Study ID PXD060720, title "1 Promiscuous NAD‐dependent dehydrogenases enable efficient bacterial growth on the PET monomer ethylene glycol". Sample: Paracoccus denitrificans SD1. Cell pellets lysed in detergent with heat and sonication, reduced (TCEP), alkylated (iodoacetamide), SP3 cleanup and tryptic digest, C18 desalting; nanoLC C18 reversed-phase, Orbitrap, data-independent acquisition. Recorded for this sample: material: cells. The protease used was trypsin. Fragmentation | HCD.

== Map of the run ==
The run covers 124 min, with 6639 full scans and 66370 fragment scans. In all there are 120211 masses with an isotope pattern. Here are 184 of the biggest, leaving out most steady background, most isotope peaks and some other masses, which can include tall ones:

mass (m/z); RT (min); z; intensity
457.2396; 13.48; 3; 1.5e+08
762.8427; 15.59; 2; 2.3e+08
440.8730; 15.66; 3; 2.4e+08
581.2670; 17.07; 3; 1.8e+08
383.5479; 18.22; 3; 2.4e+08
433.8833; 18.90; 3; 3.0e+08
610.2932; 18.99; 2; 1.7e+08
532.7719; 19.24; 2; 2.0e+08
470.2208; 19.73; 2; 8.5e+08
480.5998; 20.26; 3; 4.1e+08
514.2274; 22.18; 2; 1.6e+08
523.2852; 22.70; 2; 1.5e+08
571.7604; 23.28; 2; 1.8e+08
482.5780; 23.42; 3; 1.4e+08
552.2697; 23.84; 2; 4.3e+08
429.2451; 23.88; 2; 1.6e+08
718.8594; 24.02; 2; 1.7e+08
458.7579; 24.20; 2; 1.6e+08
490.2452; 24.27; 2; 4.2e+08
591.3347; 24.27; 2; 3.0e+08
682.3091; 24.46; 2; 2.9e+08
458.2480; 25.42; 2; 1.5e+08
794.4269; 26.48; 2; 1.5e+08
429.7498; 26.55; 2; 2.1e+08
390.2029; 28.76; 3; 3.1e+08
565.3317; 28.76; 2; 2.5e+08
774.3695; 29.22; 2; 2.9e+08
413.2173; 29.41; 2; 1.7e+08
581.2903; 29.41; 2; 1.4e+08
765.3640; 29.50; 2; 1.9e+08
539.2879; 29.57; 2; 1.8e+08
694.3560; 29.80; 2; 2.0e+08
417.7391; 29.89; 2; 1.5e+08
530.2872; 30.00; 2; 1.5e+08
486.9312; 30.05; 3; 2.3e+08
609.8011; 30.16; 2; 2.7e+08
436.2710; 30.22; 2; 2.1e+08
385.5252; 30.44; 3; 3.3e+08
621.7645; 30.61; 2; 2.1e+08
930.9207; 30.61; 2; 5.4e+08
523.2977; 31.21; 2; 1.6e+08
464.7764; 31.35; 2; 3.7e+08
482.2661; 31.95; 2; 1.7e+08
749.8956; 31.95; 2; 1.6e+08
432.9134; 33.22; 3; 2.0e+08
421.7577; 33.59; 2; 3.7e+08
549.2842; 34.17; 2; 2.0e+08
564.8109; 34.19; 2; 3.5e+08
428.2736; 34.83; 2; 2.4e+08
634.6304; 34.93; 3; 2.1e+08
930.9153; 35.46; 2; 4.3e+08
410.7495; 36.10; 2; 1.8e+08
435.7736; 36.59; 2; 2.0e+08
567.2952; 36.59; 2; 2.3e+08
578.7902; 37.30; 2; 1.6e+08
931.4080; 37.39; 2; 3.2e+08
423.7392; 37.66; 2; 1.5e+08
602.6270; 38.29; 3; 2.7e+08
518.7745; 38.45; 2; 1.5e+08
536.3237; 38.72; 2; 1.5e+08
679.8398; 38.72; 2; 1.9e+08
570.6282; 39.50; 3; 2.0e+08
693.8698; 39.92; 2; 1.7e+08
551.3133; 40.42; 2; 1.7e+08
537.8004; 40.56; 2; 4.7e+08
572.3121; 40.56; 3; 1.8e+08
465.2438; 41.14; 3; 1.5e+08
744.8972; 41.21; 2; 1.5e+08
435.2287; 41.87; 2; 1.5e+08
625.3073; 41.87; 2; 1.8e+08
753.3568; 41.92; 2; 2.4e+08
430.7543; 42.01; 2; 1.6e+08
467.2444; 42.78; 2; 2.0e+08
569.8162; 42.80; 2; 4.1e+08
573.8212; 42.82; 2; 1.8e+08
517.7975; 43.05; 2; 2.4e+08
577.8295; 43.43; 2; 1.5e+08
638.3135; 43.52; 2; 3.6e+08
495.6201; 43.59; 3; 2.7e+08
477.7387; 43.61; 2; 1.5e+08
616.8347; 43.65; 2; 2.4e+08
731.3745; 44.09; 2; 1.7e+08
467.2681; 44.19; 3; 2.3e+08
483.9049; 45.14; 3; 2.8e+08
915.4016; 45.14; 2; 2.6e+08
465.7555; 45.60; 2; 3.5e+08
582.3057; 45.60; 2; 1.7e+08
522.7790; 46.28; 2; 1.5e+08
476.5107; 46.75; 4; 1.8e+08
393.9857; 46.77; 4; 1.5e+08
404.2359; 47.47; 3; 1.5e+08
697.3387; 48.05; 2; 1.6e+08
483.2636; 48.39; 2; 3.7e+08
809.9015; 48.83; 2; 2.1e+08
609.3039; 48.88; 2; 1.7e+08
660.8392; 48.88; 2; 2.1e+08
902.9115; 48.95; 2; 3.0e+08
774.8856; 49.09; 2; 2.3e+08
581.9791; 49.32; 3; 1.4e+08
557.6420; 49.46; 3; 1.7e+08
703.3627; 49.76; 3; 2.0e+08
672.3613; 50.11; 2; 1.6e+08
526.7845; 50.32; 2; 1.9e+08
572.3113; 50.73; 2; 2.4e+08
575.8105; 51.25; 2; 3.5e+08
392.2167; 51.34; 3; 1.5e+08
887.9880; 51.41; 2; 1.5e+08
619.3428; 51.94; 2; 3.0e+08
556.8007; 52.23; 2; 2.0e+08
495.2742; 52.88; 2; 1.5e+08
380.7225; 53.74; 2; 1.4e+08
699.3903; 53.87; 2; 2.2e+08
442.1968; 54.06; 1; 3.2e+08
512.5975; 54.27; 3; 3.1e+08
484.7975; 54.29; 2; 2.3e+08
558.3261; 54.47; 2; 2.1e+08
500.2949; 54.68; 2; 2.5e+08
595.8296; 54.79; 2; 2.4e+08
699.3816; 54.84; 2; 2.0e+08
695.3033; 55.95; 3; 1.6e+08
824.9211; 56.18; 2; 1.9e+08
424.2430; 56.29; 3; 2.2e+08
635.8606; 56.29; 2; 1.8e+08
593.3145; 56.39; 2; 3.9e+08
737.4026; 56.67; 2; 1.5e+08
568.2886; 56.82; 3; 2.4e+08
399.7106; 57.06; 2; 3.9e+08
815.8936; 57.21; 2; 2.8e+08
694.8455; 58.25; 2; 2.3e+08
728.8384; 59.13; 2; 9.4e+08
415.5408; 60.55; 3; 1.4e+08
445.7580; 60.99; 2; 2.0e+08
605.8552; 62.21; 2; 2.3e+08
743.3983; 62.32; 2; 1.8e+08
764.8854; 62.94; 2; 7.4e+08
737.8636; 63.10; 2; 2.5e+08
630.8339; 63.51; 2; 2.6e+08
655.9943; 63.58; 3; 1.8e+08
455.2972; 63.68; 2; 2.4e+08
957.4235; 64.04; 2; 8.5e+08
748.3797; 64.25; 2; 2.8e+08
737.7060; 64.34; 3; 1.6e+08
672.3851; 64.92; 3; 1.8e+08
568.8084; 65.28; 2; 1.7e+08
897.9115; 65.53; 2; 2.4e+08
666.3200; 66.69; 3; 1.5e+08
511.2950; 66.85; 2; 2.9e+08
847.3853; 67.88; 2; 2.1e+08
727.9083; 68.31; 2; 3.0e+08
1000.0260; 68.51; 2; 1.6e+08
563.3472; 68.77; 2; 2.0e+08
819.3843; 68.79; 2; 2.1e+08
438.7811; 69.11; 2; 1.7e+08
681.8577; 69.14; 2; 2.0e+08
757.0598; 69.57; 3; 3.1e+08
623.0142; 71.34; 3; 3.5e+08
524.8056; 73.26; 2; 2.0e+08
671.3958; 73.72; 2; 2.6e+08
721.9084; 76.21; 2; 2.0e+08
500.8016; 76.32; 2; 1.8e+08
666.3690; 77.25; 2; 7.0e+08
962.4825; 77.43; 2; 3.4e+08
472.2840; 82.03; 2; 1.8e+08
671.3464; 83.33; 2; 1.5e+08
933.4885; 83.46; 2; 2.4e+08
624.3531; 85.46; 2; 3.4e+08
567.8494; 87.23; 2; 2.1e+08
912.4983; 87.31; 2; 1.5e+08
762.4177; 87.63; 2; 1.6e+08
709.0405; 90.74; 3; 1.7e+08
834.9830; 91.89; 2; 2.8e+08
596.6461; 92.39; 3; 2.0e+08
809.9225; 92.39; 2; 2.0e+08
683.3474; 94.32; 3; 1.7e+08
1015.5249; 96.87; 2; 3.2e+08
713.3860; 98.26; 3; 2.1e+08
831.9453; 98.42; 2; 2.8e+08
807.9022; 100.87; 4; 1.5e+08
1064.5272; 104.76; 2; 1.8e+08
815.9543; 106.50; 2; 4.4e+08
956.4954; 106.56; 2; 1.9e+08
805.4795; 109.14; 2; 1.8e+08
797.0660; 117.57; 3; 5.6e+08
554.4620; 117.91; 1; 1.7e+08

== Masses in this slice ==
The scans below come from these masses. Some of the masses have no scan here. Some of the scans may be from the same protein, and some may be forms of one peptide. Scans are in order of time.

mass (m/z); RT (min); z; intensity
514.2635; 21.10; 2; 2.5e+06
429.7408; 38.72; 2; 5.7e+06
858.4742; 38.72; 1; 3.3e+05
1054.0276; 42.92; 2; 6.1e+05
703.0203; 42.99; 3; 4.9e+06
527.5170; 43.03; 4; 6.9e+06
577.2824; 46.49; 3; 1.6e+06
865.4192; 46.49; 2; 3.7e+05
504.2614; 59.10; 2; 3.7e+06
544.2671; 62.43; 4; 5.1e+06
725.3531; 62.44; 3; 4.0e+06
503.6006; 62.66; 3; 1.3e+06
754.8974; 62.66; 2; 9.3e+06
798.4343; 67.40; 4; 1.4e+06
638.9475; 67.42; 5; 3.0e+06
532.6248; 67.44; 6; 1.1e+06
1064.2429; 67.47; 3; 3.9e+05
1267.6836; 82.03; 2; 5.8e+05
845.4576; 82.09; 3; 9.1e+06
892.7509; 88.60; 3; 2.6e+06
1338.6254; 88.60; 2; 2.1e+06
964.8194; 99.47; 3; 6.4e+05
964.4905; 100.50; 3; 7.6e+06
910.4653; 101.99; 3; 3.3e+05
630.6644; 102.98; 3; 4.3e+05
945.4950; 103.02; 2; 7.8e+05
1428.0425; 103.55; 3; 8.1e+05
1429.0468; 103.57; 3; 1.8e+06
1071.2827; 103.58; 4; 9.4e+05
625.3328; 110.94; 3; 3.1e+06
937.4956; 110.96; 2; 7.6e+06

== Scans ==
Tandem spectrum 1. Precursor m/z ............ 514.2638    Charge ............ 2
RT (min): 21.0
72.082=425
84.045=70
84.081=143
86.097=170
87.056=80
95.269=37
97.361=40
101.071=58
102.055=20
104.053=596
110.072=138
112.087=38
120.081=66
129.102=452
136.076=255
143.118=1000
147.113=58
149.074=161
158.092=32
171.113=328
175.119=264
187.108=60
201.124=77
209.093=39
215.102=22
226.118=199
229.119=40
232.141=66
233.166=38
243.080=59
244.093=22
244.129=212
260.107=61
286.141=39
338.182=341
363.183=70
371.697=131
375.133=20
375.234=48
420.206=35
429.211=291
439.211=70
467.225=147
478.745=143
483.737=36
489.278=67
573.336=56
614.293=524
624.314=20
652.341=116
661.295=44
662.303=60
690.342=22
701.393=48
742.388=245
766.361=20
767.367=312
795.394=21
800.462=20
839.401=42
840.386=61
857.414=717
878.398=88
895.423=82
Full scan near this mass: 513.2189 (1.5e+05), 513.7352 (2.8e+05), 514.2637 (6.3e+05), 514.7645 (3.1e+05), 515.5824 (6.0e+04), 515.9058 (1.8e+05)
Suggested sequence: AVDKFEYR
Conf.: high, 99%
Other candidates: -
What each peak is: Imm-V at 72.082; Imm-E-H2O at 84.045; Imm-K-NH3 at 84.081; Imm-E at 102.055; Imm-R-NH3 at 112.087; Imm-F at 120.081; Imm-Y at 136.076; a2 at 143.118; y1-NH3 at 158.092; b2 at 171.113; y1 at 175.119; internal VD-CO at 187.108; internal VD at 215.102; internal DK at 244.129; b3 at 286.141; y2 at 338.182; y5-NH3++ at 363.183; y5++ at 371.697; y6-H2O++ at 420.206; y6++ at 429.211; y3 at 467.225; y7++ at 478.745; y4 at 614.293; b6 at 690.342; y5 at 742.388; y6-H2O at 839.401; y6-NH3 at 840.386; y6 at 857.414
Likely co-fragmented peptide: MQDYNSIR/2 at m/z 513.74, with b2 at 260.107; b3 at 375.133; y3 at 375.234; y4 at 489.278; y5 at 652.341; y6 at 767.367; y7 at 895.423

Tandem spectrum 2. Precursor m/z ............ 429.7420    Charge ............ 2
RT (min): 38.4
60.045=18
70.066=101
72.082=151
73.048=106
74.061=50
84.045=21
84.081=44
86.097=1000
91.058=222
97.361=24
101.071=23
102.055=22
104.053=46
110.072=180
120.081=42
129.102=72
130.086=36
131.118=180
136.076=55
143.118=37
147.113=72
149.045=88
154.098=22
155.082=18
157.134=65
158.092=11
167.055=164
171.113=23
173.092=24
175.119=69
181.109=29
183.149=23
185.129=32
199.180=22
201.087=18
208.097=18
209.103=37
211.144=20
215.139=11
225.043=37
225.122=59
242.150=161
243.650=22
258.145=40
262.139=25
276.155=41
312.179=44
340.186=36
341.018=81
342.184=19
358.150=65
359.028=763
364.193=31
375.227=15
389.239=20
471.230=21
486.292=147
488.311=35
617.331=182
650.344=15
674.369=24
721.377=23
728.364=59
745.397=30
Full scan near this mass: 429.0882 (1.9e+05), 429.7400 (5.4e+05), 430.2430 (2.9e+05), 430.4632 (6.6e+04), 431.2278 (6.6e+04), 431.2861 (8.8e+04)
Suggested sequence: LQMPLEK
Conf.: high, 99%
Other candidates: -
What each peak is: Imm-P at 70.066; Imm-E-H2O at 84.045; Imm-K-NH3 at 84.081; Imm-L/I at 86.097; Imm-Q at 101.071; Imm-E at 102.055; Imm-M at 104.053; y1-H2O at 129.102; y1-NH3 at 130.086; y1 at 147.113; b2-NH3 at 225.122; b2 at 242.150; y4++ at 243.650; y2-H2O at 258.145; y2 at 276.155; internal PLE at 340.186; internal MPL at 342.184; y6-H2O++ at 364.193; y3 at 389.239; internal MPLE at 471.230; y4 at 486.292; y5 at 617.331; y6-NH3 at 728.364; y6 at 745.397

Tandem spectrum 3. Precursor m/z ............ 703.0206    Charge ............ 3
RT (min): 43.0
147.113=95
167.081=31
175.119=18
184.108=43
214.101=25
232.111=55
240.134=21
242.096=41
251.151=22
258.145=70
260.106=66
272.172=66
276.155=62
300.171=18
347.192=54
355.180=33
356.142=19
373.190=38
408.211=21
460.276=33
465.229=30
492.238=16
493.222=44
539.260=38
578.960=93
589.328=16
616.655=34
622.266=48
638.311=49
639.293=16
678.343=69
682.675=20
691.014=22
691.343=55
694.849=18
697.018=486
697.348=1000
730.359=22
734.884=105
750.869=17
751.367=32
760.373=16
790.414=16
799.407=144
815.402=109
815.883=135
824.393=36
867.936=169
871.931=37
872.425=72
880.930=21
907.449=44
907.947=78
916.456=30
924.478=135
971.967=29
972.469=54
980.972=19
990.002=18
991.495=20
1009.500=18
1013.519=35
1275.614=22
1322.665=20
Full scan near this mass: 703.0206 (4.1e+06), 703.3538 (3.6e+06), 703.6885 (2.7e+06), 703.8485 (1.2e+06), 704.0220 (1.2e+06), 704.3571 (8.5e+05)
Suggested sequence: QMLHEIGREPTPEELAEK
Conf.: high, 99%
Other candidates: -
What each peak is: y1 at 147.113; a2 at 232.111; b2-H2O at 242.096; internal LH at 251.151; y2-H2O at 258.145; b2 at 260.106; y2 at 276.155; y3 at 347.192; b3-H2O at 355.180; b3 at 373.190; y7++ at 408.211; y4 at 460.276; b4-H2O at 492.238; b4-NH3 at 493.222; b9-NH3++ at 539.260; y15+++ at 578.960; y16+++ at 616.655; b5-NH3 at 622.266; b11-NH3++ at 638.311; b5 at 639.293; y12++ at 678.343; prec-H2O+++ at 697.018; prec-NH3+++ at 697.348; y13++ at 734.884; b13-H2O++ at 750.869; y14++ at 799.407; b14-NH3++ at 815.883; b14++ at 824.393; y15++ at 867.936; b15-H2O++ at 871.931; b15-NH3++ at 872.425; b15++ at 880.930; b16-H2O++ at 907.449; b16-NH3++ at 907.947; y8 at 916.456; y16++ at 924.478; b17-H2O++ at 971.967; b17-NH3++ at 972.469; b17++ at 980.972; y17++ at 990.002; y9 at 1013.519; b11-NH3 at 1275.614

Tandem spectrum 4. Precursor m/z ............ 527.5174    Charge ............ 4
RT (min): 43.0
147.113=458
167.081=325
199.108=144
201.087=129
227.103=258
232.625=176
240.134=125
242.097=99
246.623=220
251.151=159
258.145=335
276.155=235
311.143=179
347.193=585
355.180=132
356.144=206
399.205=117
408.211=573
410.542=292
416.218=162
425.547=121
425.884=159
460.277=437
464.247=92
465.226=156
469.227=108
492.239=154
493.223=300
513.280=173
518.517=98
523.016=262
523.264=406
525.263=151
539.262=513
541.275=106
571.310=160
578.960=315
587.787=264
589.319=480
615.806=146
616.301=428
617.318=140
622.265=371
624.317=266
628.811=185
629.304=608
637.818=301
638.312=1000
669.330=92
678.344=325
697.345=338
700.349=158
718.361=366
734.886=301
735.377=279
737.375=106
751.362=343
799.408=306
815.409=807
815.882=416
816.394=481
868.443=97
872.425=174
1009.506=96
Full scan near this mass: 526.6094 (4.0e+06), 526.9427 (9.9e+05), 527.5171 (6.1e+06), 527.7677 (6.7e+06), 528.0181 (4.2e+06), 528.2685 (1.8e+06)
Same neutral mass as scan 3, in a different charge state and at about the same time. The peaks in common include that scan's y2, y3, y4, y7++, y12++, y13++, y14++ and y15+++.
Suggested sequence: QMLHEIGREPTPEELAEK
Conf.: high, 99%
Other candidates: -
What each peak is: y1 at 147.113; internal PT at 199.108; internal AE at 201.087; internal EP at 227.103; b2-H2O at 242.097; b4-H2O++ at 246.623; internal LH at 251.151; y2-H2O at 258.145; y2 at 276.155; b5-H2O++ at 311.143; y3 at 347.193; b3-H2O at 355.180; internal PEE at 356.144; y7-H2O++ at 399.205; y7++ at 408.211; y4 at 460.277; internal PEEL at 469.227; b4-H2O at 492.239; b4-NH3 at 493.223; prec-H2O++++ at 523.016; prec-NH3++++ at 523.264; b9-NH3++ at 539.262; y5-H2O at 571.310; y15+++ at 578.960; b10-NH3++ at 587.787; y5 at 589.319; b5-NH3 at 622.265; b11-H2O++ at 637.818; b11-NH3++ at 638.312; y12++ at 678.344; y6-H2O at 700.349; y6 at 718.361; y13++ at 734.886; b13-NH3++ at 751.362; y14++ at 799.408; y7 at 815.409; b14-NH3++ at 815.882; b15-NH3++ at 872.425

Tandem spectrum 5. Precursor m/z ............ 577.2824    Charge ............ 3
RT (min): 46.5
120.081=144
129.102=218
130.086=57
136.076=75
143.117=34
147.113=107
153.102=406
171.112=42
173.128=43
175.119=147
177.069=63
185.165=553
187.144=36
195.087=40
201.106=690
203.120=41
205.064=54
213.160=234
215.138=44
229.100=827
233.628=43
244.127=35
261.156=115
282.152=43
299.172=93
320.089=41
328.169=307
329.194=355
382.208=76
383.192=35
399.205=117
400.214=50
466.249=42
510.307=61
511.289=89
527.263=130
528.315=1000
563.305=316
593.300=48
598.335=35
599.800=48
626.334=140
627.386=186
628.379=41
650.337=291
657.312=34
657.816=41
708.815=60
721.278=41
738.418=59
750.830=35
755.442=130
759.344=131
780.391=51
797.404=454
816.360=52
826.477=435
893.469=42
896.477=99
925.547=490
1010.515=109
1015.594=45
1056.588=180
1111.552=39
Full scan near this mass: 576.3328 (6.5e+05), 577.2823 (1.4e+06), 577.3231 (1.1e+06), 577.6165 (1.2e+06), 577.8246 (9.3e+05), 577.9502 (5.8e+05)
Suggested sequence: VLTCDSTNVFSPHPGR
Conf.: fairly high, 90%
Other candidates: -
What each peak is: Imm-F at 120.081; y1 at 175.119; a2 at 185.165; b2 at 213.160; y4++ at 233.628; y5++ at 282.152; internal TCD at 320.089; y3 at 329.194; y7++ at 399.205; y4 at 466.249; y5 at 563.305; y11++ at 599.800; y6 at 650.337; y12++ at 657.312; y12++ M+1 at 657.816; y13++ at 708.815; y14-NH3++ at 750.830; y14++ at 759.344; y7 at 797.404; b8-H2O at 816.360; y8 at 896.477; y9 at 1010.515; y10 at 1111.552

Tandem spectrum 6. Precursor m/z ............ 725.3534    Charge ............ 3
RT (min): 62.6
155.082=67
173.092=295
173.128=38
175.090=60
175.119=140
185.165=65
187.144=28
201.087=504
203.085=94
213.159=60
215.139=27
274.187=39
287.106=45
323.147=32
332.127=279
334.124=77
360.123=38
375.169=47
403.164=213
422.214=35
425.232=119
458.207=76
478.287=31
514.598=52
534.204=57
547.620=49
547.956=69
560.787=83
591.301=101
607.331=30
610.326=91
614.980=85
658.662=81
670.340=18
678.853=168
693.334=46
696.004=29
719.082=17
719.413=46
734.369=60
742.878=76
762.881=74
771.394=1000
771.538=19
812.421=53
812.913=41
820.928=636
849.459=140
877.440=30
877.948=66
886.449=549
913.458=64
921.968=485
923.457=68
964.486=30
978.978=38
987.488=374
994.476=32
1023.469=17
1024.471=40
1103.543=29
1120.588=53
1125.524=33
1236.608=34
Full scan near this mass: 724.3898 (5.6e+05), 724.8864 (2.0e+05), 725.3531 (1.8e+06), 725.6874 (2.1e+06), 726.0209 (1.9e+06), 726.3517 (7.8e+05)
Suggested sequence: AEMAMVGQHVGVDIEEFRR
Conf.: high, 99%
Other candidates: -
What each peak is: a2 at 173.092; internal MA-CO at 175.090; y1 at 175.119; b2 at 201.087; internal MA at 203.085; internal GQH at 323.147; b3 at 332.127; internal MAM at 334.124; a4 at 375.169; b4 at 403.164; internal VGQH at 422.214; y6++ at 425.232; y3 at 478.287; b5 at 534.204; y9++ at 560.787; y4 at 607.331; y10++ at 610.326; y16+++ at 614.980; y17+++ at 658.662; y11-NH3++ at 670.340; y11++ at 678.853; y12-NH3++ at 734.369; y12++ at 742.878; y13-NH3++ at 762.881; y13++ at 771.394; y14-NH3++ at 812.421; y14++ at 820.928; y6 at 849.459; y15-H2O++ at 877.440; y15++ at 886.449; y16-NH3++ at 913.458; y16++ at 921.968; y7 at 964.486; y17-NH3++ at 978.978; y17++ at 987.488; y9-NH3 at 1103.543

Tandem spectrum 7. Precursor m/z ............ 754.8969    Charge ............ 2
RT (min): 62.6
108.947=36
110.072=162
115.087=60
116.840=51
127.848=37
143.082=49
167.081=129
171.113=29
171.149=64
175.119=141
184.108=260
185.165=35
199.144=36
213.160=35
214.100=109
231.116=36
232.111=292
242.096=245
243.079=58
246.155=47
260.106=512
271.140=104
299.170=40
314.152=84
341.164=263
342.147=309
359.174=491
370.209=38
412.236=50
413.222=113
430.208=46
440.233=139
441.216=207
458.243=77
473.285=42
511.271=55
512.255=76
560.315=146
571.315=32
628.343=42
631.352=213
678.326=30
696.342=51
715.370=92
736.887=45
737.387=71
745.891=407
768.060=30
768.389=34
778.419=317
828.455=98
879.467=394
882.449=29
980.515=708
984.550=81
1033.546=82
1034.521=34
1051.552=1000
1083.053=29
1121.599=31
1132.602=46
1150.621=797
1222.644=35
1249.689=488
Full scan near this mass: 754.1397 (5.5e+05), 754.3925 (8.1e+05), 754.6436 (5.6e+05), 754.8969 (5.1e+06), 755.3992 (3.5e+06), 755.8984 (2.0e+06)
Suggested sequence: QMVVATTFASNIAR
Conf.: high, 99%
Other candidates: -
What each peak is: internal VA at 171.113; internal VV-CO at 171.149; y1 at 175.119; internal VV at 199.144; internal MV at 231.116; a2 at 232.111; b2-H2O at 242.096; b2-NH3 at 243.079; y2 at 246.155; b2 at 260.106; internal NIA at 299.170; b3-H2O at 341.164; b3-NH3 at 342.147; b3 at 359.174; y8++ at 440.233; b4-NH3 at 441.216; b4 at 458.243; y4 at 473.285; b5-H2O at 511.271; b5-NH3 at 512.255; y5 at 560.315; y6 at 631.352; prec-H2O++ at 745.891; y7 at 778.419; y8 at 879.467; y9 at 980.515; y10-H2O at 1033.546; y10-NH3 at 1034.521; y10 at 1051.552; y11-H2O at 1132.602; y11 at 1150.621; y12 at 1249.689
Likely co-fragmented peptide: AAQVLTEHGATEVHAYITHGVLSGPAVER/4 at m/z 754.14, with b2 at 143.082; b3 at 271.140; b4 at 370.209; y5 at 571.315; y6 at 628.343; y7 at 715.370; y8 at 828.455; y10 at 984.550; y11 at 1121.599

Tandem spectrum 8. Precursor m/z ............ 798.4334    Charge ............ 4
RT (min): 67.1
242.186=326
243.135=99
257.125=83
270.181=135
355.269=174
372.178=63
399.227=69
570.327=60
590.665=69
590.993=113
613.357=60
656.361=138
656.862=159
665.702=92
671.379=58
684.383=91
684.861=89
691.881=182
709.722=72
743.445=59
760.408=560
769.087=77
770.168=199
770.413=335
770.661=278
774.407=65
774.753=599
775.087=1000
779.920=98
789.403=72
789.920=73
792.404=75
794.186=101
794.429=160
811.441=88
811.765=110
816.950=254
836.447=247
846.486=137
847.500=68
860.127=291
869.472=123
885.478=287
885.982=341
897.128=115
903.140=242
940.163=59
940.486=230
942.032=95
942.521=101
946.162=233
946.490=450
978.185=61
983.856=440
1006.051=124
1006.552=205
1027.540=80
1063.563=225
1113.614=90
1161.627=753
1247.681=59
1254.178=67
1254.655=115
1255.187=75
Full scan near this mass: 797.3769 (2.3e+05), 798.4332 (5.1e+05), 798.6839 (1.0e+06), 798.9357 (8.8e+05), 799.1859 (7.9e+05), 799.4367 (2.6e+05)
Suggested sequence: LKLEEAGQPVDQLHIHAPRPDVVTAGPFR
Conf.: high, 99%
Other candidates: -
What each peak is: b2 at 242.186; internal LE at 243.135; internal AGQ at 257.125; b3 at 355.269; internal LEE at 372.178; y16+++ at 590.665; b5 at 613.357; y12++ at 656.361; y12++ M+1 at 656.862; b6 at 684.383; y13++ at 691.881; y14++ at 760.408; y21+++ at 774.753; y21+++ M+1 at 775.087; b14++ at 779.920; prec-NH3++++ at 794.186; y15++ at 816.950; b15++ at 836.447; y8 at 846.486; y24+++ at 860.127; b8 at 869.472; y16++ at 885.478; y16++ M+1 at 885.982; y25+++ at 903.140; y17++ at 942.032; y26+++ at 946.162; y26+++ M+1 at 946.490; y27+++ at 983.856; y18++ at 1006.051; y18++ M+1 at 1006.552; y19++ at 1063.563; y21++ at 1161.627; y23++ at 1254.178

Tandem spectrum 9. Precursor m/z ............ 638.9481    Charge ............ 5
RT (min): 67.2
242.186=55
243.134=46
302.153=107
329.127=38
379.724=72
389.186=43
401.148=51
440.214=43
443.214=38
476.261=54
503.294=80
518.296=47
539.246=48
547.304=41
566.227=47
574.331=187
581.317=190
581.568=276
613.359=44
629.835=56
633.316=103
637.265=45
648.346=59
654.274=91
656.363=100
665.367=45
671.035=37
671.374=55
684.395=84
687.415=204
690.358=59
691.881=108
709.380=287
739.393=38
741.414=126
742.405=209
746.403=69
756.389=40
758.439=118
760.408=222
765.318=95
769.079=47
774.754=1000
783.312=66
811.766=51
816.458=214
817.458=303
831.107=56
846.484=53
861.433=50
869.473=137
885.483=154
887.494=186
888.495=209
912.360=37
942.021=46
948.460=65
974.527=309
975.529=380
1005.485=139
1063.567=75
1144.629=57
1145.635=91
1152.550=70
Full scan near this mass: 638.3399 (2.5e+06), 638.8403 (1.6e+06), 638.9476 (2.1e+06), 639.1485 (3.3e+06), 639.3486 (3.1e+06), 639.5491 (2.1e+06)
The same neutral mass as scan 8, at another charge and at about the same time. Recurring here: scan 8's y8, y12++, y13++, y14++, y16++, y17++, y19++ and y21+++.
Suggested sequence: LKLEEAGQPVDQLHIHAPRPDVVTAGPFR
Conf.: high, 99%
Other candidates: -
What each peak is: b2 at 242.186; internal QPVD at 440.214; internal LEEA at 443.214; y4 at 476.261; y5 at 547.304; b5 at 613.359; y6 at 648.346; y12++ at 656.363; y18+++ at 671.035; y18+++ M+1 at 671.374; b6 at 684.395; internal PVDQLH at 690.358; y13++ at 691.881; y19+++ at 709.380; b7 at 741.414; y20+++ at 742.405; y14++ at 760.408; y21+++ at 774.754; y8 at 846.484; b8 at 869.473; y16++ at 885.483; y17++ at 942.021; y19++ at 1063.567
Likely co-fragmented peptide: MGLSAELANTLR/2 at m/z 638.34, with b3 at 302.153; b4 at 389.186; y4 at 503.294; y5 at 574.331; y6 at 687.415; y7 at 816.458; y8 at 887.494; y9 at 974.527; y11 at 1144.629

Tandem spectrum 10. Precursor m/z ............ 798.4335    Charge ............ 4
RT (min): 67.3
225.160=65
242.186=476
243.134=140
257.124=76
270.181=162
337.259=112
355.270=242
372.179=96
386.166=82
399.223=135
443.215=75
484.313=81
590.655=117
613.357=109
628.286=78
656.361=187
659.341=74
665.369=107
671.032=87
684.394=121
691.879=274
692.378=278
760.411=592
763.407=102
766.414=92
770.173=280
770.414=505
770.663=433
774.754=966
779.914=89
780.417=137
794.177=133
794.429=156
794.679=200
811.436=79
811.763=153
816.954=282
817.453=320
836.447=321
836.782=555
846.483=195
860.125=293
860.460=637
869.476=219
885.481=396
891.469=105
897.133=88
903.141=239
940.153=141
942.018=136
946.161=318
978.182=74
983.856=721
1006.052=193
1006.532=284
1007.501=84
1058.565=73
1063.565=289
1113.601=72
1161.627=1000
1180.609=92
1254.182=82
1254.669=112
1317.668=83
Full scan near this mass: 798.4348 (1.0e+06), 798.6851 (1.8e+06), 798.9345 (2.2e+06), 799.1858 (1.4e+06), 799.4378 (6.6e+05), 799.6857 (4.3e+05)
The same precursor as scan 8 and at about the same time. Shared peaks include that scan's y18++, y19++, y21++, y21+++, y24+++, y25+++, y26+++ and y27+++.
Suggested sequence: LKLEEAGQPVDQLHIHAPRPDVVTAGPFR
Conf.: high, 99%
Other candidates: -
What each peak is: b2-NH3 at 225.160; b2 at 242.186; internal LE at 243.134; internal AGQ at 257.124; b3-H2O at 337.259; b3 at 355.270; internal LEE at 372.179; internal EAGQ at 386.166; internal LEEA at 443.215; b4 at 484.313; y16+++ at 590.655; b5 at 613.357; y12++ at 656.361; y18+++ at 671.032; b6 at 684.394; y13++ at 691.879; y13++ M+1 at 692.378; y14++ at 760.411; y21+++ at 774.754; b14++ at 779.914; b14++ M+1 at 780.417; prec-NH3++++ at 794.177; prec-NH3++++ M+1 at 794.429; prec-NH3++++ M+2 at 794.679; y15++ at 816.954; y15++ M+1 at 817.453; b15++ at 836.447; y8 at 846.483; y24+++ at 860.125; y24+++ M+1 at 860.460; b8 at 869.476; y16++ at 885.481; y25+++ at 903.141; y17++ at 942.018; y26+++ at 946.161; y27+++ at 983.856; y18++ at 1006.052; y10 at 1058.565; y19++ at 1063.565; y21++ at 1161.627; b11 at 1180.609

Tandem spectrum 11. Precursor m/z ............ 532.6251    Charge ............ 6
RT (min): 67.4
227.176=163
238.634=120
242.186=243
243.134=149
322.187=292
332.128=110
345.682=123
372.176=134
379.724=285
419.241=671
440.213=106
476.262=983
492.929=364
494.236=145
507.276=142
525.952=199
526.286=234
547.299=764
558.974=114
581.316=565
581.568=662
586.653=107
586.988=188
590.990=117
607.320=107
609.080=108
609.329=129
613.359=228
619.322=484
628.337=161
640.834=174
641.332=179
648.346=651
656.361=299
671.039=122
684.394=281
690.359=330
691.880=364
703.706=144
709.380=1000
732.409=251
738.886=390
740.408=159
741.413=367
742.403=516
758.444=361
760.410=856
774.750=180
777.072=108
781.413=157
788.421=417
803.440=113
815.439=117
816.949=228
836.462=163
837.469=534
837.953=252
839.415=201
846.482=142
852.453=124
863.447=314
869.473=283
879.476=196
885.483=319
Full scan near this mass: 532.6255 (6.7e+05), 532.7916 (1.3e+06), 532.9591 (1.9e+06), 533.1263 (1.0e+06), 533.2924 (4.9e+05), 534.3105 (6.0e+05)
Same neutral mass as scan 10, in a different charge state and at about the same time. Shared peaks include that scan's y8, y12++, y13++, y14++, y15++, y16++, y18+++ and y21+++.
Suggested sequence: LKLEEAGQPVDQLHIHAPRPDVVTAGPFR
Conf.: high, 99%
Other candidates: -
What each peak is: y4++ at 238.634; b2 at 242.186; internal LE at 243.134; y2 at 322.187; internal LEE at 372.176; y3 at 419.241; internal QPVD at 440.213; y4 at 476.262; internal DQLH at 494.236; y14+++ at 507.276; y5 at 547.299; b5 at 613.359; y6 at 648.346; y12++ at 656.361; y18+++ at 671.039; b6 at 684.394; internal PVDQLH at 690.359; y13++ at 691.880; y19+++ at 709.380; b7 at 741.413; y20+++ at 742.403; y14++ at 760.410; y21+++ at 774.750; b22+++ at 815.439; y15++ at 816.949; b15++ at 836.462; y8 at 846.482; b8-NH3 at 852.453; b8 at 869.473; y16++ at 885.483
Likely co-fragmented peptide: AEMLAELMR/2 at m/z 532.27, with b3 at 332.128; y5 at 619.322; y6 at 732.409; y7 at 863.447

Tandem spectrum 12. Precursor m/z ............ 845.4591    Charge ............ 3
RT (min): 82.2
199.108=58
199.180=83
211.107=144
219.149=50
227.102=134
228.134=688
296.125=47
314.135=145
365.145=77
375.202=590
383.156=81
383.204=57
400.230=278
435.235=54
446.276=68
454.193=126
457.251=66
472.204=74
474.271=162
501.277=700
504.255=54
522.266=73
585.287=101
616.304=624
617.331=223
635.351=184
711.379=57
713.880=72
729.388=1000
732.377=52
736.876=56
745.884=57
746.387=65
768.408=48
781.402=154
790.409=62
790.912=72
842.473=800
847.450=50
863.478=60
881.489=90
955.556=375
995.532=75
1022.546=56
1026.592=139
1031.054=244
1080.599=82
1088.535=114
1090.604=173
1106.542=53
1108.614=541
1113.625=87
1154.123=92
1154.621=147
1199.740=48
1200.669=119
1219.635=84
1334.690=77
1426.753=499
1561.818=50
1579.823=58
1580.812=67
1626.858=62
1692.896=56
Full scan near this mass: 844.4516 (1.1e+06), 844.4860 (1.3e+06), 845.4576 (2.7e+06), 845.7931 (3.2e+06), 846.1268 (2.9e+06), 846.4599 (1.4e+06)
Suggested sequence: VQFVPISHSIPESSALIIDTPAGR
Conf.: high, 99%
Other candidates: -
What each peak is: internal TP at 199.108; b2-NH3 at 211.107; internal PE at 227.102; b2 at 228.134; internal PES-H2O at 296.125; internal PES at 314.135; b3 at 375.202; y4-NH3 at 383.204; y4 at 400.230; internal PISH at 435.235; a4 at 446.276; internal PESSA at 472.204; b4 at 474.271; y5 at 501.277; internal PISHS at 522.266; internal PESSAL at 585.287; y6 at 616.304; internal PISHSI at 635.351; b13++ at 711.379; y14++ at 713.880; y7 at 729.388; b14-H2O++ at 745.884; b14-H2O++ M+1 at 746.387; b15-H2O++ at 781.402; b15++ at 790.409; b15++ M+1 at 790.912; y8 at 842.473; y9 at 955.556; b9 at 995.532; y20-NH3++ at 1022.546; y10 at 1026.592; y20++ at 1031.054; b10-H2O at 1090.604; b10 at 1108.614; y11 at 1113.625; y22++ at 1154.123; y22++ M+1 at 1154.621; y14 at 1426.753; b15 at 1579.823; y16 at 1626.858; b16 at 1692.896

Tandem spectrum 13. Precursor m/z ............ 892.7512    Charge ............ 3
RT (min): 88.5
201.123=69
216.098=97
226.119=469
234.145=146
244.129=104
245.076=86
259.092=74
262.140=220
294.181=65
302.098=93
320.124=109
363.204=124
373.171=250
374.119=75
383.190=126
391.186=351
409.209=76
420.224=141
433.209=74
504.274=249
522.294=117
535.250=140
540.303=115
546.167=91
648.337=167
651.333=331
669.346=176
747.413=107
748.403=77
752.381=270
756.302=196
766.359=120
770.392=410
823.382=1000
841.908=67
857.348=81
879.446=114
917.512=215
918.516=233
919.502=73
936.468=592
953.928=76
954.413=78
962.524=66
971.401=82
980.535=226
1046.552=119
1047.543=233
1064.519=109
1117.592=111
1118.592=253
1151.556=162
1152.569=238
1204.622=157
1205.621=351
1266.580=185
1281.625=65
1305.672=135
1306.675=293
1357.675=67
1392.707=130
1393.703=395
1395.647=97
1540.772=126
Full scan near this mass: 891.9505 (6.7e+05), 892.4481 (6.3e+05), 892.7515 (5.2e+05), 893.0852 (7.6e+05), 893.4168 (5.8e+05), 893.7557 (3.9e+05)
Suggested sequence: EPISLETPIGDEEDSQLGDFIEDK
Conf.: high, 99%
Other candidates: -
What each peak is: internal IS at 201.123; internal SQ at 216.098; y2-H2O at 244.129; internal DE at 245.076; internal EE at 259.092; y2 at 262.140; internal GDE at 302.098; internal GDF at 320.124; y3-H2O at 373.171; internal DEE at 374.119; internal PIGD at 383.190; y3 at 391.186; b4-H2O at 409.209; internal LGDF at 433.209; y4 at 504.274; b5-H2O at 522.294; b5 at 540.303; y5 at 651.333; b6 at 669.346; b7-H2O at 752.381; y6 at 766.359; b7 at 770.392; y7 at 823.382; y8 at 936.468; y17++ at 953.928; b9-H2O at 962.524; b9 at 980.535; y9 at 1064.519; y10 at 1151.556; b11 at 1152.569; y11 at 1266.580; b12 at 1281.625; y12 at 1395.647

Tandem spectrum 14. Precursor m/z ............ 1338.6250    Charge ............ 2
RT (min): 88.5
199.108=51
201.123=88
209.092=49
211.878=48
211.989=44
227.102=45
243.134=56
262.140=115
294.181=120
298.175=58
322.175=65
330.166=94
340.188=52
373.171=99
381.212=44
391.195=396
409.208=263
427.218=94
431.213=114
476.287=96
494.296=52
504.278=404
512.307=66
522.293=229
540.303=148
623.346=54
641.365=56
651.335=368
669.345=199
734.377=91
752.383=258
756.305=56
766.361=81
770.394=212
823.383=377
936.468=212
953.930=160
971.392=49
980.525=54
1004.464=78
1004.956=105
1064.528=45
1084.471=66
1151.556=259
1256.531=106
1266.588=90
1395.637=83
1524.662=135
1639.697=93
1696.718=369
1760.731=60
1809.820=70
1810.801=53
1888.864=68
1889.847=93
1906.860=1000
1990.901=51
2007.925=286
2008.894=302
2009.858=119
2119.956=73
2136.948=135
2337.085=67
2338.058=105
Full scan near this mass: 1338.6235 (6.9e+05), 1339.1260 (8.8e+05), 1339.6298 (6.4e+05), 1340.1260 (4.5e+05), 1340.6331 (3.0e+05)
Same neutral mass as scan 13, at another charge and at about the same time. Shared peaks include scan 13's y6, y7, y8, y9, y10, y11, y12 and y17++.
Suggested sequence: EPISLETPIGDEEDSQLGDFIEDK
Conf.: high, 99%
Other candidates: -
What each peak is: a2 at 199.108; internal IS at 201.123; b2-H2O at 209.092; b2 at 227.102; internal LE at 243.134; y2 at 262.140; internal PIS at 298.175; b3-H2O at 322.175; internal SLE at 330.166; b3 at 340.188; y3-H2O at 373.171; b4-H2O at 409.208; b4 at 427.218; internal SLET at 431.213; a5 at 512.307; b5-H2O at 522.293; b5 at 540.303; y5 at 651.335; b6 at 669.345; b7-H2O at 752.383; y6 at 766.361; b7 at 770.394; y7 at 823.383; y8 at 936.468; y17++ at 953.930; b9 at 980.525; y18++ at 1004.464; y9 at 1064.528; y10 at 1151.556; y11 at 1266.588; y12 at 1395.637; y13 at 1524.662; y14 at 1639.697; y15 at 1696.718; y16 at 1809.820; y17-H2O at 1888.864; y17-NH3 at 1889.847; y17 at 1906.860; y18 at 2007.925; b19-NH3 at 2008.894; y19 at 2136.948; y21 at 2337.085

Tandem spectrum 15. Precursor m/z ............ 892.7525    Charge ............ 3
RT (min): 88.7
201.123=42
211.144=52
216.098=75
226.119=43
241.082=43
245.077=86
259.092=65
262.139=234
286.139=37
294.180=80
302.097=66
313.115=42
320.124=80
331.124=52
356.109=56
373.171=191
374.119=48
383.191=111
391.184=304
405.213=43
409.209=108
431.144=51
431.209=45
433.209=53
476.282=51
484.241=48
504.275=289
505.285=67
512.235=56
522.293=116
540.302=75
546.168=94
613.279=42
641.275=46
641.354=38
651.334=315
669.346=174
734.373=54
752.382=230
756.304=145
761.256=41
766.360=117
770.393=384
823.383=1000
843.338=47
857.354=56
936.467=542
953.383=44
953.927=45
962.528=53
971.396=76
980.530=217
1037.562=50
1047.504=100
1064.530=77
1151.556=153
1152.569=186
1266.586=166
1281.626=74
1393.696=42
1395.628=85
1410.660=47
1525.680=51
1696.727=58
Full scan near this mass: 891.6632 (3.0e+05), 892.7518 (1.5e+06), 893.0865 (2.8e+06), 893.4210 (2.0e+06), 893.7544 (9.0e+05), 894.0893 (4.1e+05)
Same neutral mass as scan 14, in a different charge state and at about the same time. The peaks in common include that scan's y7, y8, y9, y10, y11, y12, y15 and y17++.
Suggested sequence: EPISLETPIGDEEDSQLGDFIEDK
Conf.: fairly high, 95%
Other candidates: -
What each peak is: internal IS at 201.123; internal PI at 211.144; internal SQ at 216.098; internal EE-H2O at 241.082; internal DE at 245.077; internal EE at 259.092; y2 at 262.139; internal IGD at 286.139; internal GDE at 302.097; internal DSQ-H2O at 313.115; internal GDF at 320.124; internal DSQ at 331.124; internal DEE-H2O at 356.109; y3-H2O at 373.171; internal DEE at 374.119; internal PIGD at 383.191; y3 at 391.184; b4-H2O at 409.209; internal GDEE at 431.144; internal LGDF at 433.209; internal PIGDE at 512.235; b5-H2O at 522.293; b5 at 540.302; internal PIGDEE at 641.275; a6 at 641.354; y5 at 651.334; b6 at 669.346; b7-H2O at 752.382; y6 at 766.360; b7 at 770.393; y7 at 823.383; y8 at 936.467; y17++ at 953.927; b9-H2O at 962.528; b9 at 980.530; b10 at 1037.562; y9-NH3 at 1047.504; y9 at 1064.530; y10 at 1151.556; b11 at 1152.569; y11 at 1266.586; b12 at 1281.626; y12 at 1395.628; b13 at 1410.660; b14 at 1525.680; y15 at 1696.727

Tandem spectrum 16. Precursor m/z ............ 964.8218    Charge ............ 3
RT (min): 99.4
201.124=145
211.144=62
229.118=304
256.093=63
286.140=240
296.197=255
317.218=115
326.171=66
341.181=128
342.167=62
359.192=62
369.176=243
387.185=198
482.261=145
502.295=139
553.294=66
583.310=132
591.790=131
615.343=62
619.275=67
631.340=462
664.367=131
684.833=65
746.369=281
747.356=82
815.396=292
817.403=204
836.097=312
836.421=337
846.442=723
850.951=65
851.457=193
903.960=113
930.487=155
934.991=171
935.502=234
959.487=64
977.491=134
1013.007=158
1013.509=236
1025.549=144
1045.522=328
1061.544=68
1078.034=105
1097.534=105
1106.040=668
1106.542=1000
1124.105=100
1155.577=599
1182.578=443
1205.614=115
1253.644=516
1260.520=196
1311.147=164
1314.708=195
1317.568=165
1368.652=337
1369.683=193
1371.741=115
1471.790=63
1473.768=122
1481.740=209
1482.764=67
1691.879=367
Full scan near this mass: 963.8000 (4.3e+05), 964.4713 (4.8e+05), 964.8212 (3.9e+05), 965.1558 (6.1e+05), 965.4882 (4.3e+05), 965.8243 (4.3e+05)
Suggested sequence: LDGTPVVGEAFDPILWHDIAN(deam)EGQGIK
Conf.: high, 99%
Other candidates: -
What each peak is: a2 at 201.124; internal PI at 211.144; b2 at 229.118; b3 at 286.140; internal PVV at 296.197; y3 at 317.218; internal DPI at 326.171; a4 at 359.192; b4-H2O at 369.176; b4 at 387.185; internal PVVGE at 482.261; y5 at 502.295; b6 at 583.310; y11++ at 591.790; y6 at 631.340; b7-H2O at 664.367; y12++ at 684.833; y7 at 746.369; y8 at 817.403; y15++ at 846.442; y16++ at 903.960; y9 at 930.487; y17++ at 977.491; y18++ at 1013.007; y18++ M+1 at 1013.509; y10 at 1045.522; y20-NH3++ at 1097.534; y20++ at 1106.040; y20++ M+1 at 1106.542; y21++ at 1155.577; y11 at 1182.578; y23++ at 1253.644; y12 at 1368.652; y13 at 1481.740; y15 at 1691.879

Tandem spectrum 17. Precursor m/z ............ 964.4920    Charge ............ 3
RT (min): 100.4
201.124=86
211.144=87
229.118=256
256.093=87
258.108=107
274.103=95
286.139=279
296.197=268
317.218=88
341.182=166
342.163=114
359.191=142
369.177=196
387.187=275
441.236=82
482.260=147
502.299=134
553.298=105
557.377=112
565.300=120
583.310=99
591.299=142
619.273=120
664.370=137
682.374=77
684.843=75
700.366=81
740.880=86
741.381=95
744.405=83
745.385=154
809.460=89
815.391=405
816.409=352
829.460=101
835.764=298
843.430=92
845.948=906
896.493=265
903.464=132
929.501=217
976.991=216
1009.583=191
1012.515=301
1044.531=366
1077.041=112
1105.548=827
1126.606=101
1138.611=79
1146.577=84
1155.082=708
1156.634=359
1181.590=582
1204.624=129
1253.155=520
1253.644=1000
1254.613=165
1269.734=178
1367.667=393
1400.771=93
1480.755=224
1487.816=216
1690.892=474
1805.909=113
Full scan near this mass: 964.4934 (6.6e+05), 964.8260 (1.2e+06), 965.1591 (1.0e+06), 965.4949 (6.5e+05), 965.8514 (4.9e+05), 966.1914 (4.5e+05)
Compared with scan 16, the neutral mass is about 0.99 Da lighter. Recurring here: scan 16's b2, b3, b4, b6, y3 and y5. Moved by the same mass, divided by the ion's charge: scan 16's y7 to 745.385, y9 to 929.501, y10 to 1044.531, y11 to 1181.590, y11++ to 591.299.
Suggested sequence: LDGTPVVGEAFDPILWHDIANEGQGIK
Conf.: high, 99%
Other candidates: -
What each peak is: a2 at 201.124; internal PI at 211.144; b2 at 229.118; internal DGT-H2O at 256.093; internal GEA at 258.108; internal DGT at 274.103; b3 at 286.139; internal PVV at 296.197; y3 at 317.218; a4 at 359.191; b4-H2O at 369.177; b4 at 387.187; internal PVVGE at 482.260; y5 at 502.299; internal PVVGEA at 553.298; b6-H2O at 565.300; b6 at 583.310; y11++ at 591.299; b7-H2O at 664.370; b7 at 682.374; y13++ at 740.880; y13++ M+1 at 741.381; y7 at 745.385; y15++ at 845.948; y16++ at 903.464; y9 at 929.501; y17++ at 976.991; y18++ at 1012.515; y10 at 1044.531; y19++ at 1077.041; y20++ at 1105.548; y21-NH3++ at 1146.577; y21++ at 1155.082; y11 at 1181.590; y22++ at 1204.624; y23++ at 1253.155; y12 at 1367.667; y13 at 1480.755; y15 at 1690.892; y16 at 1805.909

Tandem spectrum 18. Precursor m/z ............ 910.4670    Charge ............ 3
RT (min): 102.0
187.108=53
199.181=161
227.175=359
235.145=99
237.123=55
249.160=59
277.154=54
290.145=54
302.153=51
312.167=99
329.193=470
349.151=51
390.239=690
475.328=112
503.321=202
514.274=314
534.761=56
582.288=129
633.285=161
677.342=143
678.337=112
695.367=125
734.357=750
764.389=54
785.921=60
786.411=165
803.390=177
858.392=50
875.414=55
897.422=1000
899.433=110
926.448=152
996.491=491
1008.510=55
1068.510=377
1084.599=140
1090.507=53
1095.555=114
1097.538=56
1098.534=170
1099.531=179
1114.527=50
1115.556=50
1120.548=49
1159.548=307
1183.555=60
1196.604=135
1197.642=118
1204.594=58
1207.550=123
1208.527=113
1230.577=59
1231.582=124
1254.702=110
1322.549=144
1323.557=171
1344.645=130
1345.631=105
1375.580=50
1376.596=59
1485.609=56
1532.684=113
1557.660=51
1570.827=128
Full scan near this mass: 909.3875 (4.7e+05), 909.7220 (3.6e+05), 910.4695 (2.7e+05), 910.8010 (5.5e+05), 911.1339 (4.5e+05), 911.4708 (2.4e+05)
Suggested sequence: LIYLPLGGAGEIGMNAYVYGYGQPGR
Conf.: high, 99%
Other candidates: -
What each peak is: a2 at 199.181; b2 at 227.175; internal IY-CO at 249.160; internal IY at 277.154; internal IGM at 302.153; y3-NH3 at 312.167; y3 at 329.193; internal NAY at 349.151; b3 at 390.239; a4 at 475.328; b4 at 503.321; y5 at 514.274; y6 at 677.342; y7 at 734.357; y8 at 897.422; y9 at 996.491; b11 at 1084.599; y10 at 1159.548; y11 at 1230.577; b13 at 1254.702; y12 at 1344.645; y14 at 1532.684; b16 at 1570.827

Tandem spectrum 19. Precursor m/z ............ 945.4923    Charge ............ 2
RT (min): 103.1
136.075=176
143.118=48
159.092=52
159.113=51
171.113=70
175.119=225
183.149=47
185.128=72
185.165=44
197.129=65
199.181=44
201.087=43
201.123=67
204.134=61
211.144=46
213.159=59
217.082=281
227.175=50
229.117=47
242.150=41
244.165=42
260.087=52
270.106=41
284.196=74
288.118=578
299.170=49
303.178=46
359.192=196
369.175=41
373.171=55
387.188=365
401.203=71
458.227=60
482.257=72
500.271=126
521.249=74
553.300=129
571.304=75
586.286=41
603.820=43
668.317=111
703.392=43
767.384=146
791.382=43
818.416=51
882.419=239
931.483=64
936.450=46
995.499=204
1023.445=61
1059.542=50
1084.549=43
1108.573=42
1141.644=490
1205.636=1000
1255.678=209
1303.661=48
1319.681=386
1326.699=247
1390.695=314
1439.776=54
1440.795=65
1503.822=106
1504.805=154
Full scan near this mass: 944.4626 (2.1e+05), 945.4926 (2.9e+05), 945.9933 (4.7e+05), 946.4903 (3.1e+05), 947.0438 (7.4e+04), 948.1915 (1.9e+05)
Suggested sequence: SEAVLANPLLDFVM(ox)AQR
Conf.: high, 99%
Other candidates: -
What each peak is: internal AV-CO at 143.118; internal AV at 171.113; y1 at 175.119; internal PL-CO at 183.149; internal LA at 185.128; internal VL-CO at 185.165; internal LL-CO at 199.181; internal EA at 201.087; internal LD-CO at 201.123; internal PL at 211.144; internal VL at 213.159; b2 at 217.082; internal LL at 227.175; internal LD at 229.117; b3-H2O at 270.106; internal AVL at 284.196; b3 at 288.118; internal LAN at 299.170; y2 at 303.178; a4 at 359.192; b4-H2O at 369.175; b4 at 387.188; b5-H2O at 482.257; b5 at 500.271; y4 at 521.249; b6-H2O at 553.300; b6 at 571.304; b7-NH3 at 668.317; y6-CH4SO at 703.392; y6 at 767.384; y7-CH4SO at 818.416; y7 at 882.419; y8 at 995.499; y9 at 1108.573; y10-CH4SO at 1141.644; y10 at 1205.636; y11-CH4SO at 1255.678; y11 at 1319.681

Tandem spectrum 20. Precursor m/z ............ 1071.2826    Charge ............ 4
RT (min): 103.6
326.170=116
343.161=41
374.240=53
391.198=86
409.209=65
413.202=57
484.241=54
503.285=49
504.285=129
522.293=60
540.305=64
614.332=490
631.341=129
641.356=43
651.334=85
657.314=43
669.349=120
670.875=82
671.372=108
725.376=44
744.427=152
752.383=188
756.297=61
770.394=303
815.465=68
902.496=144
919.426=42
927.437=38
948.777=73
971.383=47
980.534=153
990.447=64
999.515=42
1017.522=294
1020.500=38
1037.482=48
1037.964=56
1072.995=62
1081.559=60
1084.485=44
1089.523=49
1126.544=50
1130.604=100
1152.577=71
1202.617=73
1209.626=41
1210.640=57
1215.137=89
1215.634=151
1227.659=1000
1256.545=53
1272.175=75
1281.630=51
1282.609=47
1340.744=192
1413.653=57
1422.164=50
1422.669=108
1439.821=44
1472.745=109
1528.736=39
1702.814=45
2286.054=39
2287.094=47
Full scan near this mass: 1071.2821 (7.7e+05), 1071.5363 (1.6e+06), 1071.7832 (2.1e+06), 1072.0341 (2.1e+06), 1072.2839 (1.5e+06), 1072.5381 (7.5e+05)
Relative to scan 15, the neutral mass is about 1605.87 Da heavier. The peaks in common include that scan's b5, b6, b7, b9, b11 and b12.
Suggested sequence: EPISLETPIGDEEDSQLGDFIEDKNAVLPLDSAIQENLK
Conf.: high, 99%
Other candidates: -
What each peak is: internal PLD at 326.170; y3 at 374.240; b4-H2O at 409.209; internal PLDS at 413.202; internal PLDSA at 484.241; y4 at 503.285; b5-H2O at 522.293; b5 at 540.305; y11++ at 614.332; y5 at 631.341; a6 at 641.356; b6-H2O at 651.334; b6 at 669.349; y12++ at 670.875; y12++ M+1 at 671.372; y6 at 744.427; b7-H2O at 752.383; b7 at 770.394; y7 at 815.465; y8 at 902.496; b9 at 980.534; y9-H2O at 999.515; y9 at 1017.522; y10 at 1130.604; b11 at 1152.577; y11-NH3 at 1210.640; y22++ at 1215.137; y22++ M+1 at 1215.634; y11 at 1227.659; b12 at 1281.630; y12 at 1340.744; b26-NH3++ at 1413.653; b26++ at 1422.164; b26++ M+1 at 1422.669; y13 at 1439.821; b21 at 2286.054

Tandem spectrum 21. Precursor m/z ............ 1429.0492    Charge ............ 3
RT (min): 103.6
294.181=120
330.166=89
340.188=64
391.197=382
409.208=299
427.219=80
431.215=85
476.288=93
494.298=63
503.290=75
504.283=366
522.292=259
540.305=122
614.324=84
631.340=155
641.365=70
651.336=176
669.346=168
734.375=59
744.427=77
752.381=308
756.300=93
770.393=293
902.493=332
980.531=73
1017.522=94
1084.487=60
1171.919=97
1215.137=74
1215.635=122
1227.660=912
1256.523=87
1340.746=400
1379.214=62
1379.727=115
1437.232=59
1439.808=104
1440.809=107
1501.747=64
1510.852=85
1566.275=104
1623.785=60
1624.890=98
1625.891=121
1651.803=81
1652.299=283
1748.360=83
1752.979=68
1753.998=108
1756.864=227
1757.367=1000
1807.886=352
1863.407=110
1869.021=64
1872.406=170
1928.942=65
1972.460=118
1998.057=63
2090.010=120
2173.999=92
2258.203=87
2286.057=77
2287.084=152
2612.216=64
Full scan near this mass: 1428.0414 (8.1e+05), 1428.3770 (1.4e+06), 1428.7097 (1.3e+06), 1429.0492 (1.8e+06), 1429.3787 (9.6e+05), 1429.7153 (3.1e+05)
Suggested sequence: EPISLETPIGDEEDSQLGDFIEDKN(deam)AVLPLDSAIQENLK selected as M+2
Conf.: fairly high, 85%
Other candidates: -
What each peak is: internal SLE at 330.166; b3 at 340.188; b4-H2O at 409.208; b4 at 427.219; internal SLET at 431.215; y4 at 503.290; b5-H2O at 522.292; b5 at 540.305; y11++ at 614.324; y5 at 631.340; b6-H2O at 651.336; b6 at 669.346; y6 at 744.427; b7-H2O at 752.381; b7 at 770.393; y8 at 902.493; b9 at 980.531; y9 at 1017.522; y22++ at 1215.635; y11 at 1227.660; y12 at 1340.746; y25++ at 1379.727; y26++ at 1437.232; y13 at 1439.808; y13 M+1 at 1440.809; y27++ at 1501.747; y14 at 1510.852; y28++ at 1566.275; y29++ at 1623.785; y15 at 1625.891; y30++ at 1652.299; y32-H2O++ at 1748.360; y16 at 1753.998; y32++ at 1757.367; y33++ at 1807.886; y34-H2O++ at 1863.407; y17 at 1869.021; y34++ at 1872.406; y35++ at 1928.942; y36++ at 1972.460; y18 at 1998.057; y20 at 2258.203; b21 at 2286.057

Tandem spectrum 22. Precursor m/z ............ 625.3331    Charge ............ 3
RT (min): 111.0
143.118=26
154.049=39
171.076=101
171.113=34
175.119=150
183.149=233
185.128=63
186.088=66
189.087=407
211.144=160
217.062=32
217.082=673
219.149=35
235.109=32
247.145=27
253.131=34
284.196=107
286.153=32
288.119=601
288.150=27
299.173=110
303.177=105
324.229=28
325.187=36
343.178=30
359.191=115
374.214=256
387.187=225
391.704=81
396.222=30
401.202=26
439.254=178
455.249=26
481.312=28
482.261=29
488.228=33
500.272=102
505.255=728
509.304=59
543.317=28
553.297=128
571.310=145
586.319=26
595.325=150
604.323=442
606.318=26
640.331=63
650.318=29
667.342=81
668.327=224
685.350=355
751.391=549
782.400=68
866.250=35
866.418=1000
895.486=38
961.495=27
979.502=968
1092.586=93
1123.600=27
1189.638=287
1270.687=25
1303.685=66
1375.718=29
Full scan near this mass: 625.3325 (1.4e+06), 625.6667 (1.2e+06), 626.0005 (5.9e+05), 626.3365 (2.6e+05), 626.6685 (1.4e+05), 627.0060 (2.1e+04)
Against scan 19, the neutral mass is about 15.99 Da lighter. Shared peaks include scan 19's b2, b3, b4, b5, b6, y1 and y2. Shifted by that mass: scan 19's y4 to 505.255, y6 to 751.391, y7 to 866.418, y8 to 979.502, y9 to 1092.586.
Suggested sequence: SEAVLANPLLDFVMAQR
Conf.: high, 99%
Other candidates: -
What each peak is: internal AV-CO at 143.118; internal AV at 171.113; y1 at 175.119; internal PL-CO at 183.149; internal LA at 185.128; internal AN at 186.088; a2 at 189.087; internal PL at 211.144; b2 at 217.082; internal FV-CO at 219.149; internal FV at 247.145; y4++ at 253.131; internal AVL at 284.196; y2-NH3 at 286.153; b3 at 288.119; internal LAN at 299.173; y2 at 303.177; internal PLL at 324.229; internal NPL at 325.187; a4 at 359.191; y3 at 374.214; b4 at 387.187; internal LANP at 396.222; internal PLLD at 439.254; b5-H2O at 482.261; y4-NH3 at 488.228; b5 at 500.272; y4 at 505.255; a6 at 543.317; b6-H2O at 553.297; b6 at 571.310; y10-H2O++ at 586.319; y10++ at 595.325; y5 at 604.323; b7-H2O at 667.342; b7-NH3 at 668.327; b7 at 685.350; y6 at 751.391; b8 at 782.400; y7 at 866.418; b9 at 895.486; y8-H2O at 961.495; y8 at 979.502; y9 at 1092.586; b11 at 1123.600; y10 at 1189.638; y11 at 1303.685

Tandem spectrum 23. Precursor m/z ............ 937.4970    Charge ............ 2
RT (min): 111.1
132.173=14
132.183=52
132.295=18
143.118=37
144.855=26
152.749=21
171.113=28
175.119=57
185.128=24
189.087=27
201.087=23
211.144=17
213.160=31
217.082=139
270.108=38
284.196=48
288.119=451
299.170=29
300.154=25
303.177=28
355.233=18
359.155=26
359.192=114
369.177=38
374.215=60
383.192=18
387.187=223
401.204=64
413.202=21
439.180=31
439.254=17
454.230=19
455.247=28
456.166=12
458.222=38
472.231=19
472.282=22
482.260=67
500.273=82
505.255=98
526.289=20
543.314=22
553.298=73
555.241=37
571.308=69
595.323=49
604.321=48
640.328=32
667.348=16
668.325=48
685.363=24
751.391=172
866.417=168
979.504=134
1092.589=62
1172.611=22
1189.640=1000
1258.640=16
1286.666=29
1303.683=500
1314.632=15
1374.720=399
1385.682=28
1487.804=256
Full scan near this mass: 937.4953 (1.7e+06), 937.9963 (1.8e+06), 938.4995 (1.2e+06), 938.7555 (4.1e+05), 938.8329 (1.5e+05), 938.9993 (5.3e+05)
Same neutral mass as scan 22, in a different charge state and at about the same time. Recurring here: scan 22's y5, y6, y7, y8, y9, y10, y10++ and y11.
Suggested sequence: SEAVLANPLLDFVMAQR
Conf.: high, 99%
Other candidates: -
What each peak is: internal AV-CO at 143.118; internal AV at 171.113; y1 at 175.119; internal LA at 185.128; a2 at 189.087; internal EA at 201.087; internal PL at 211.144; internal VL at 213.160; b2 at 217.082; b3-H2O at 270.108; internal AVL at 284.196; b3 at 288.119; internal LAN at 299.170; internal EAV at 300.154; y2 at 303.177; internal AVLA at 355.233; a4 at 359.192; b4-H2O at 369.177; y3 at 374.215; b4 at 387.187; internal PLLD at 439.254; b5-H2O at 482.260; b5 at 500.273; y4 at 505.255; a6 at 543.314; b6-H2O at 553.298; b6 at 571.308; y10++ at 595.323; y5 at 604.321; b7-NH3 at 668.325; y6 at 751.391; y7 at 866.417; y8 at 979.504; y9 at 1092.589; y10-NH3 at 1172.611; y10 at 1189.640; y11-NH3 at 1286.666; y11 at 1303.683; y12 at 1374.720; y13 at 1487.804

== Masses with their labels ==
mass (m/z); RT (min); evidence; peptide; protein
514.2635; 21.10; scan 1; AVDKFEYR; rpoD
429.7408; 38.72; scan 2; LQMPLEK; rpoD
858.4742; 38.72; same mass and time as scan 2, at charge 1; LQMPLEK; rpoD
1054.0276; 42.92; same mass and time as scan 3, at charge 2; QMLHEIGREPTPEELAEK; rpoD
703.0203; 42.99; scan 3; QMLHEIGREPTPEELAEK; rpoD
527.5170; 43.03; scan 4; QMLHEIGREPTPEELAEK; rpoD
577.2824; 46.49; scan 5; VLTCDSTNVFSPHPGR; Beta-lactamase domain protein (A1B476)
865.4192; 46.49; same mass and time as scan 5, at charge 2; VLTCDSTNVFSPHPGR; Beta-lactamase domain protein (A1B476)
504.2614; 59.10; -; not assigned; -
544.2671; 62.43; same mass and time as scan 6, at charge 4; AEMAMVGQHVGVDIEEFRR; rpoD
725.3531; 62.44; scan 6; AEMAMVGQHVGVDIEEFRR; rpoD
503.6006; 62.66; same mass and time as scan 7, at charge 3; QMVVATTFASNIAR; Beta-lactamase domain protein (A1B476)
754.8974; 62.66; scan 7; QMVVATTFASNIAR; Beta-lactamase domain protein (A1B476)
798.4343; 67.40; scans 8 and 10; LKLEEAGQPVDQLHIHAPRPDVVTAGPFR; Beta-lactamase domain protein (A1B476)
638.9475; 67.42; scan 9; LKLEEAGQPVDQLHIHAPRPDVVTAGPFR; Beta-lactamase domain protein (A1B476)
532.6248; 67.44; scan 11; LKLEEAGQPVDQLHIHAPRPDVVTAGPFR; Beta-lactamase domain protein (A1B476)
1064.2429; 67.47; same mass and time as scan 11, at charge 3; LKLEEAGQPVDQLHIHAPRPDVVTAGPFR; Beta-lactamase domain protein (A1B476)
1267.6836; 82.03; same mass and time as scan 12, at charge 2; VQFVPISHSIPESSALIIDTPAGR; Beta-lactamase domain protein (A1B476)
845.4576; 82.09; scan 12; VQFVPISHSIPESSALIIDTPAGR; Beta-lactamase domain protein (A1B476)
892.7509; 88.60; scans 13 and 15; EPISLETPIGDEEDSQLGDFIEDK; rpoD
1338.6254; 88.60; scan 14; EPISLETPIGDEEDSQLGDFIEDK; rpoD
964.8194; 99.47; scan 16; LDGTPVVGEAFDPILWHDIAN(deam)EGQGIK; Beta-lactamase domain protein (A1B476)
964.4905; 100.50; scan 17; LDGTPVVGEAFDPILWHDIANEGQGIK; Beta-lactamase domain protein (A1B476)
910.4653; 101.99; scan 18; LIYLPLGGAGEIGMNAYVYGYGQPGR; Beta-lactamase domain protein (A1B476)
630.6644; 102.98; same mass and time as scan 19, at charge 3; SEAVLANPLLDFVM(ox)AQR; Beta-lactamase domain protein (A1B476)
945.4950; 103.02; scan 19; SEAVLANPLLDFVM(ox)AQR; Beta-lactamase domain protein (A1B476)
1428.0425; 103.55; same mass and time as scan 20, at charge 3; EPISLETPIGDEEDSQLGDFIEDKNAVLPLDSAIQENLK; rpoD
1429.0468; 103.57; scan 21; EPISLETPIGDEEDSQLGDFIEDKN(deam)AVLPLDSAIQENLK selected as M+2; rpoD
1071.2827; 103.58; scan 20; EPISLETPIGDEEDSQLGDFIEDKNAVLPLDSAIQENLK; rpoD
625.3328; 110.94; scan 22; SEAVLANPLLDFVMAQR; Beta-lactamase domain protein (A1B476)
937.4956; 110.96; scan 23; SEAVLANPLLDFVMAQR; Beta-lactamase domain protein (A1B476)

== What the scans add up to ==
- Scans 1, 2, 3, 4, 6, 13, 14, 15, 20 and 21: 6 peptides of RNA polymerase sigma factor RpoD (rpoD, A1B9E4). These scans cover residues 393-411, 466-473, 520-544 and 554-592 of its 664 residues.
- Scans 5, 7, 8, 9, 10, 11, 12, 16, 17, 18, 19, 22 and 23: 7 peptides of Beta-lactamase domain protein (Pden_2228, A1B476). These scans cover residues 5-30, 107-159 and 168-241 of its 558 residues.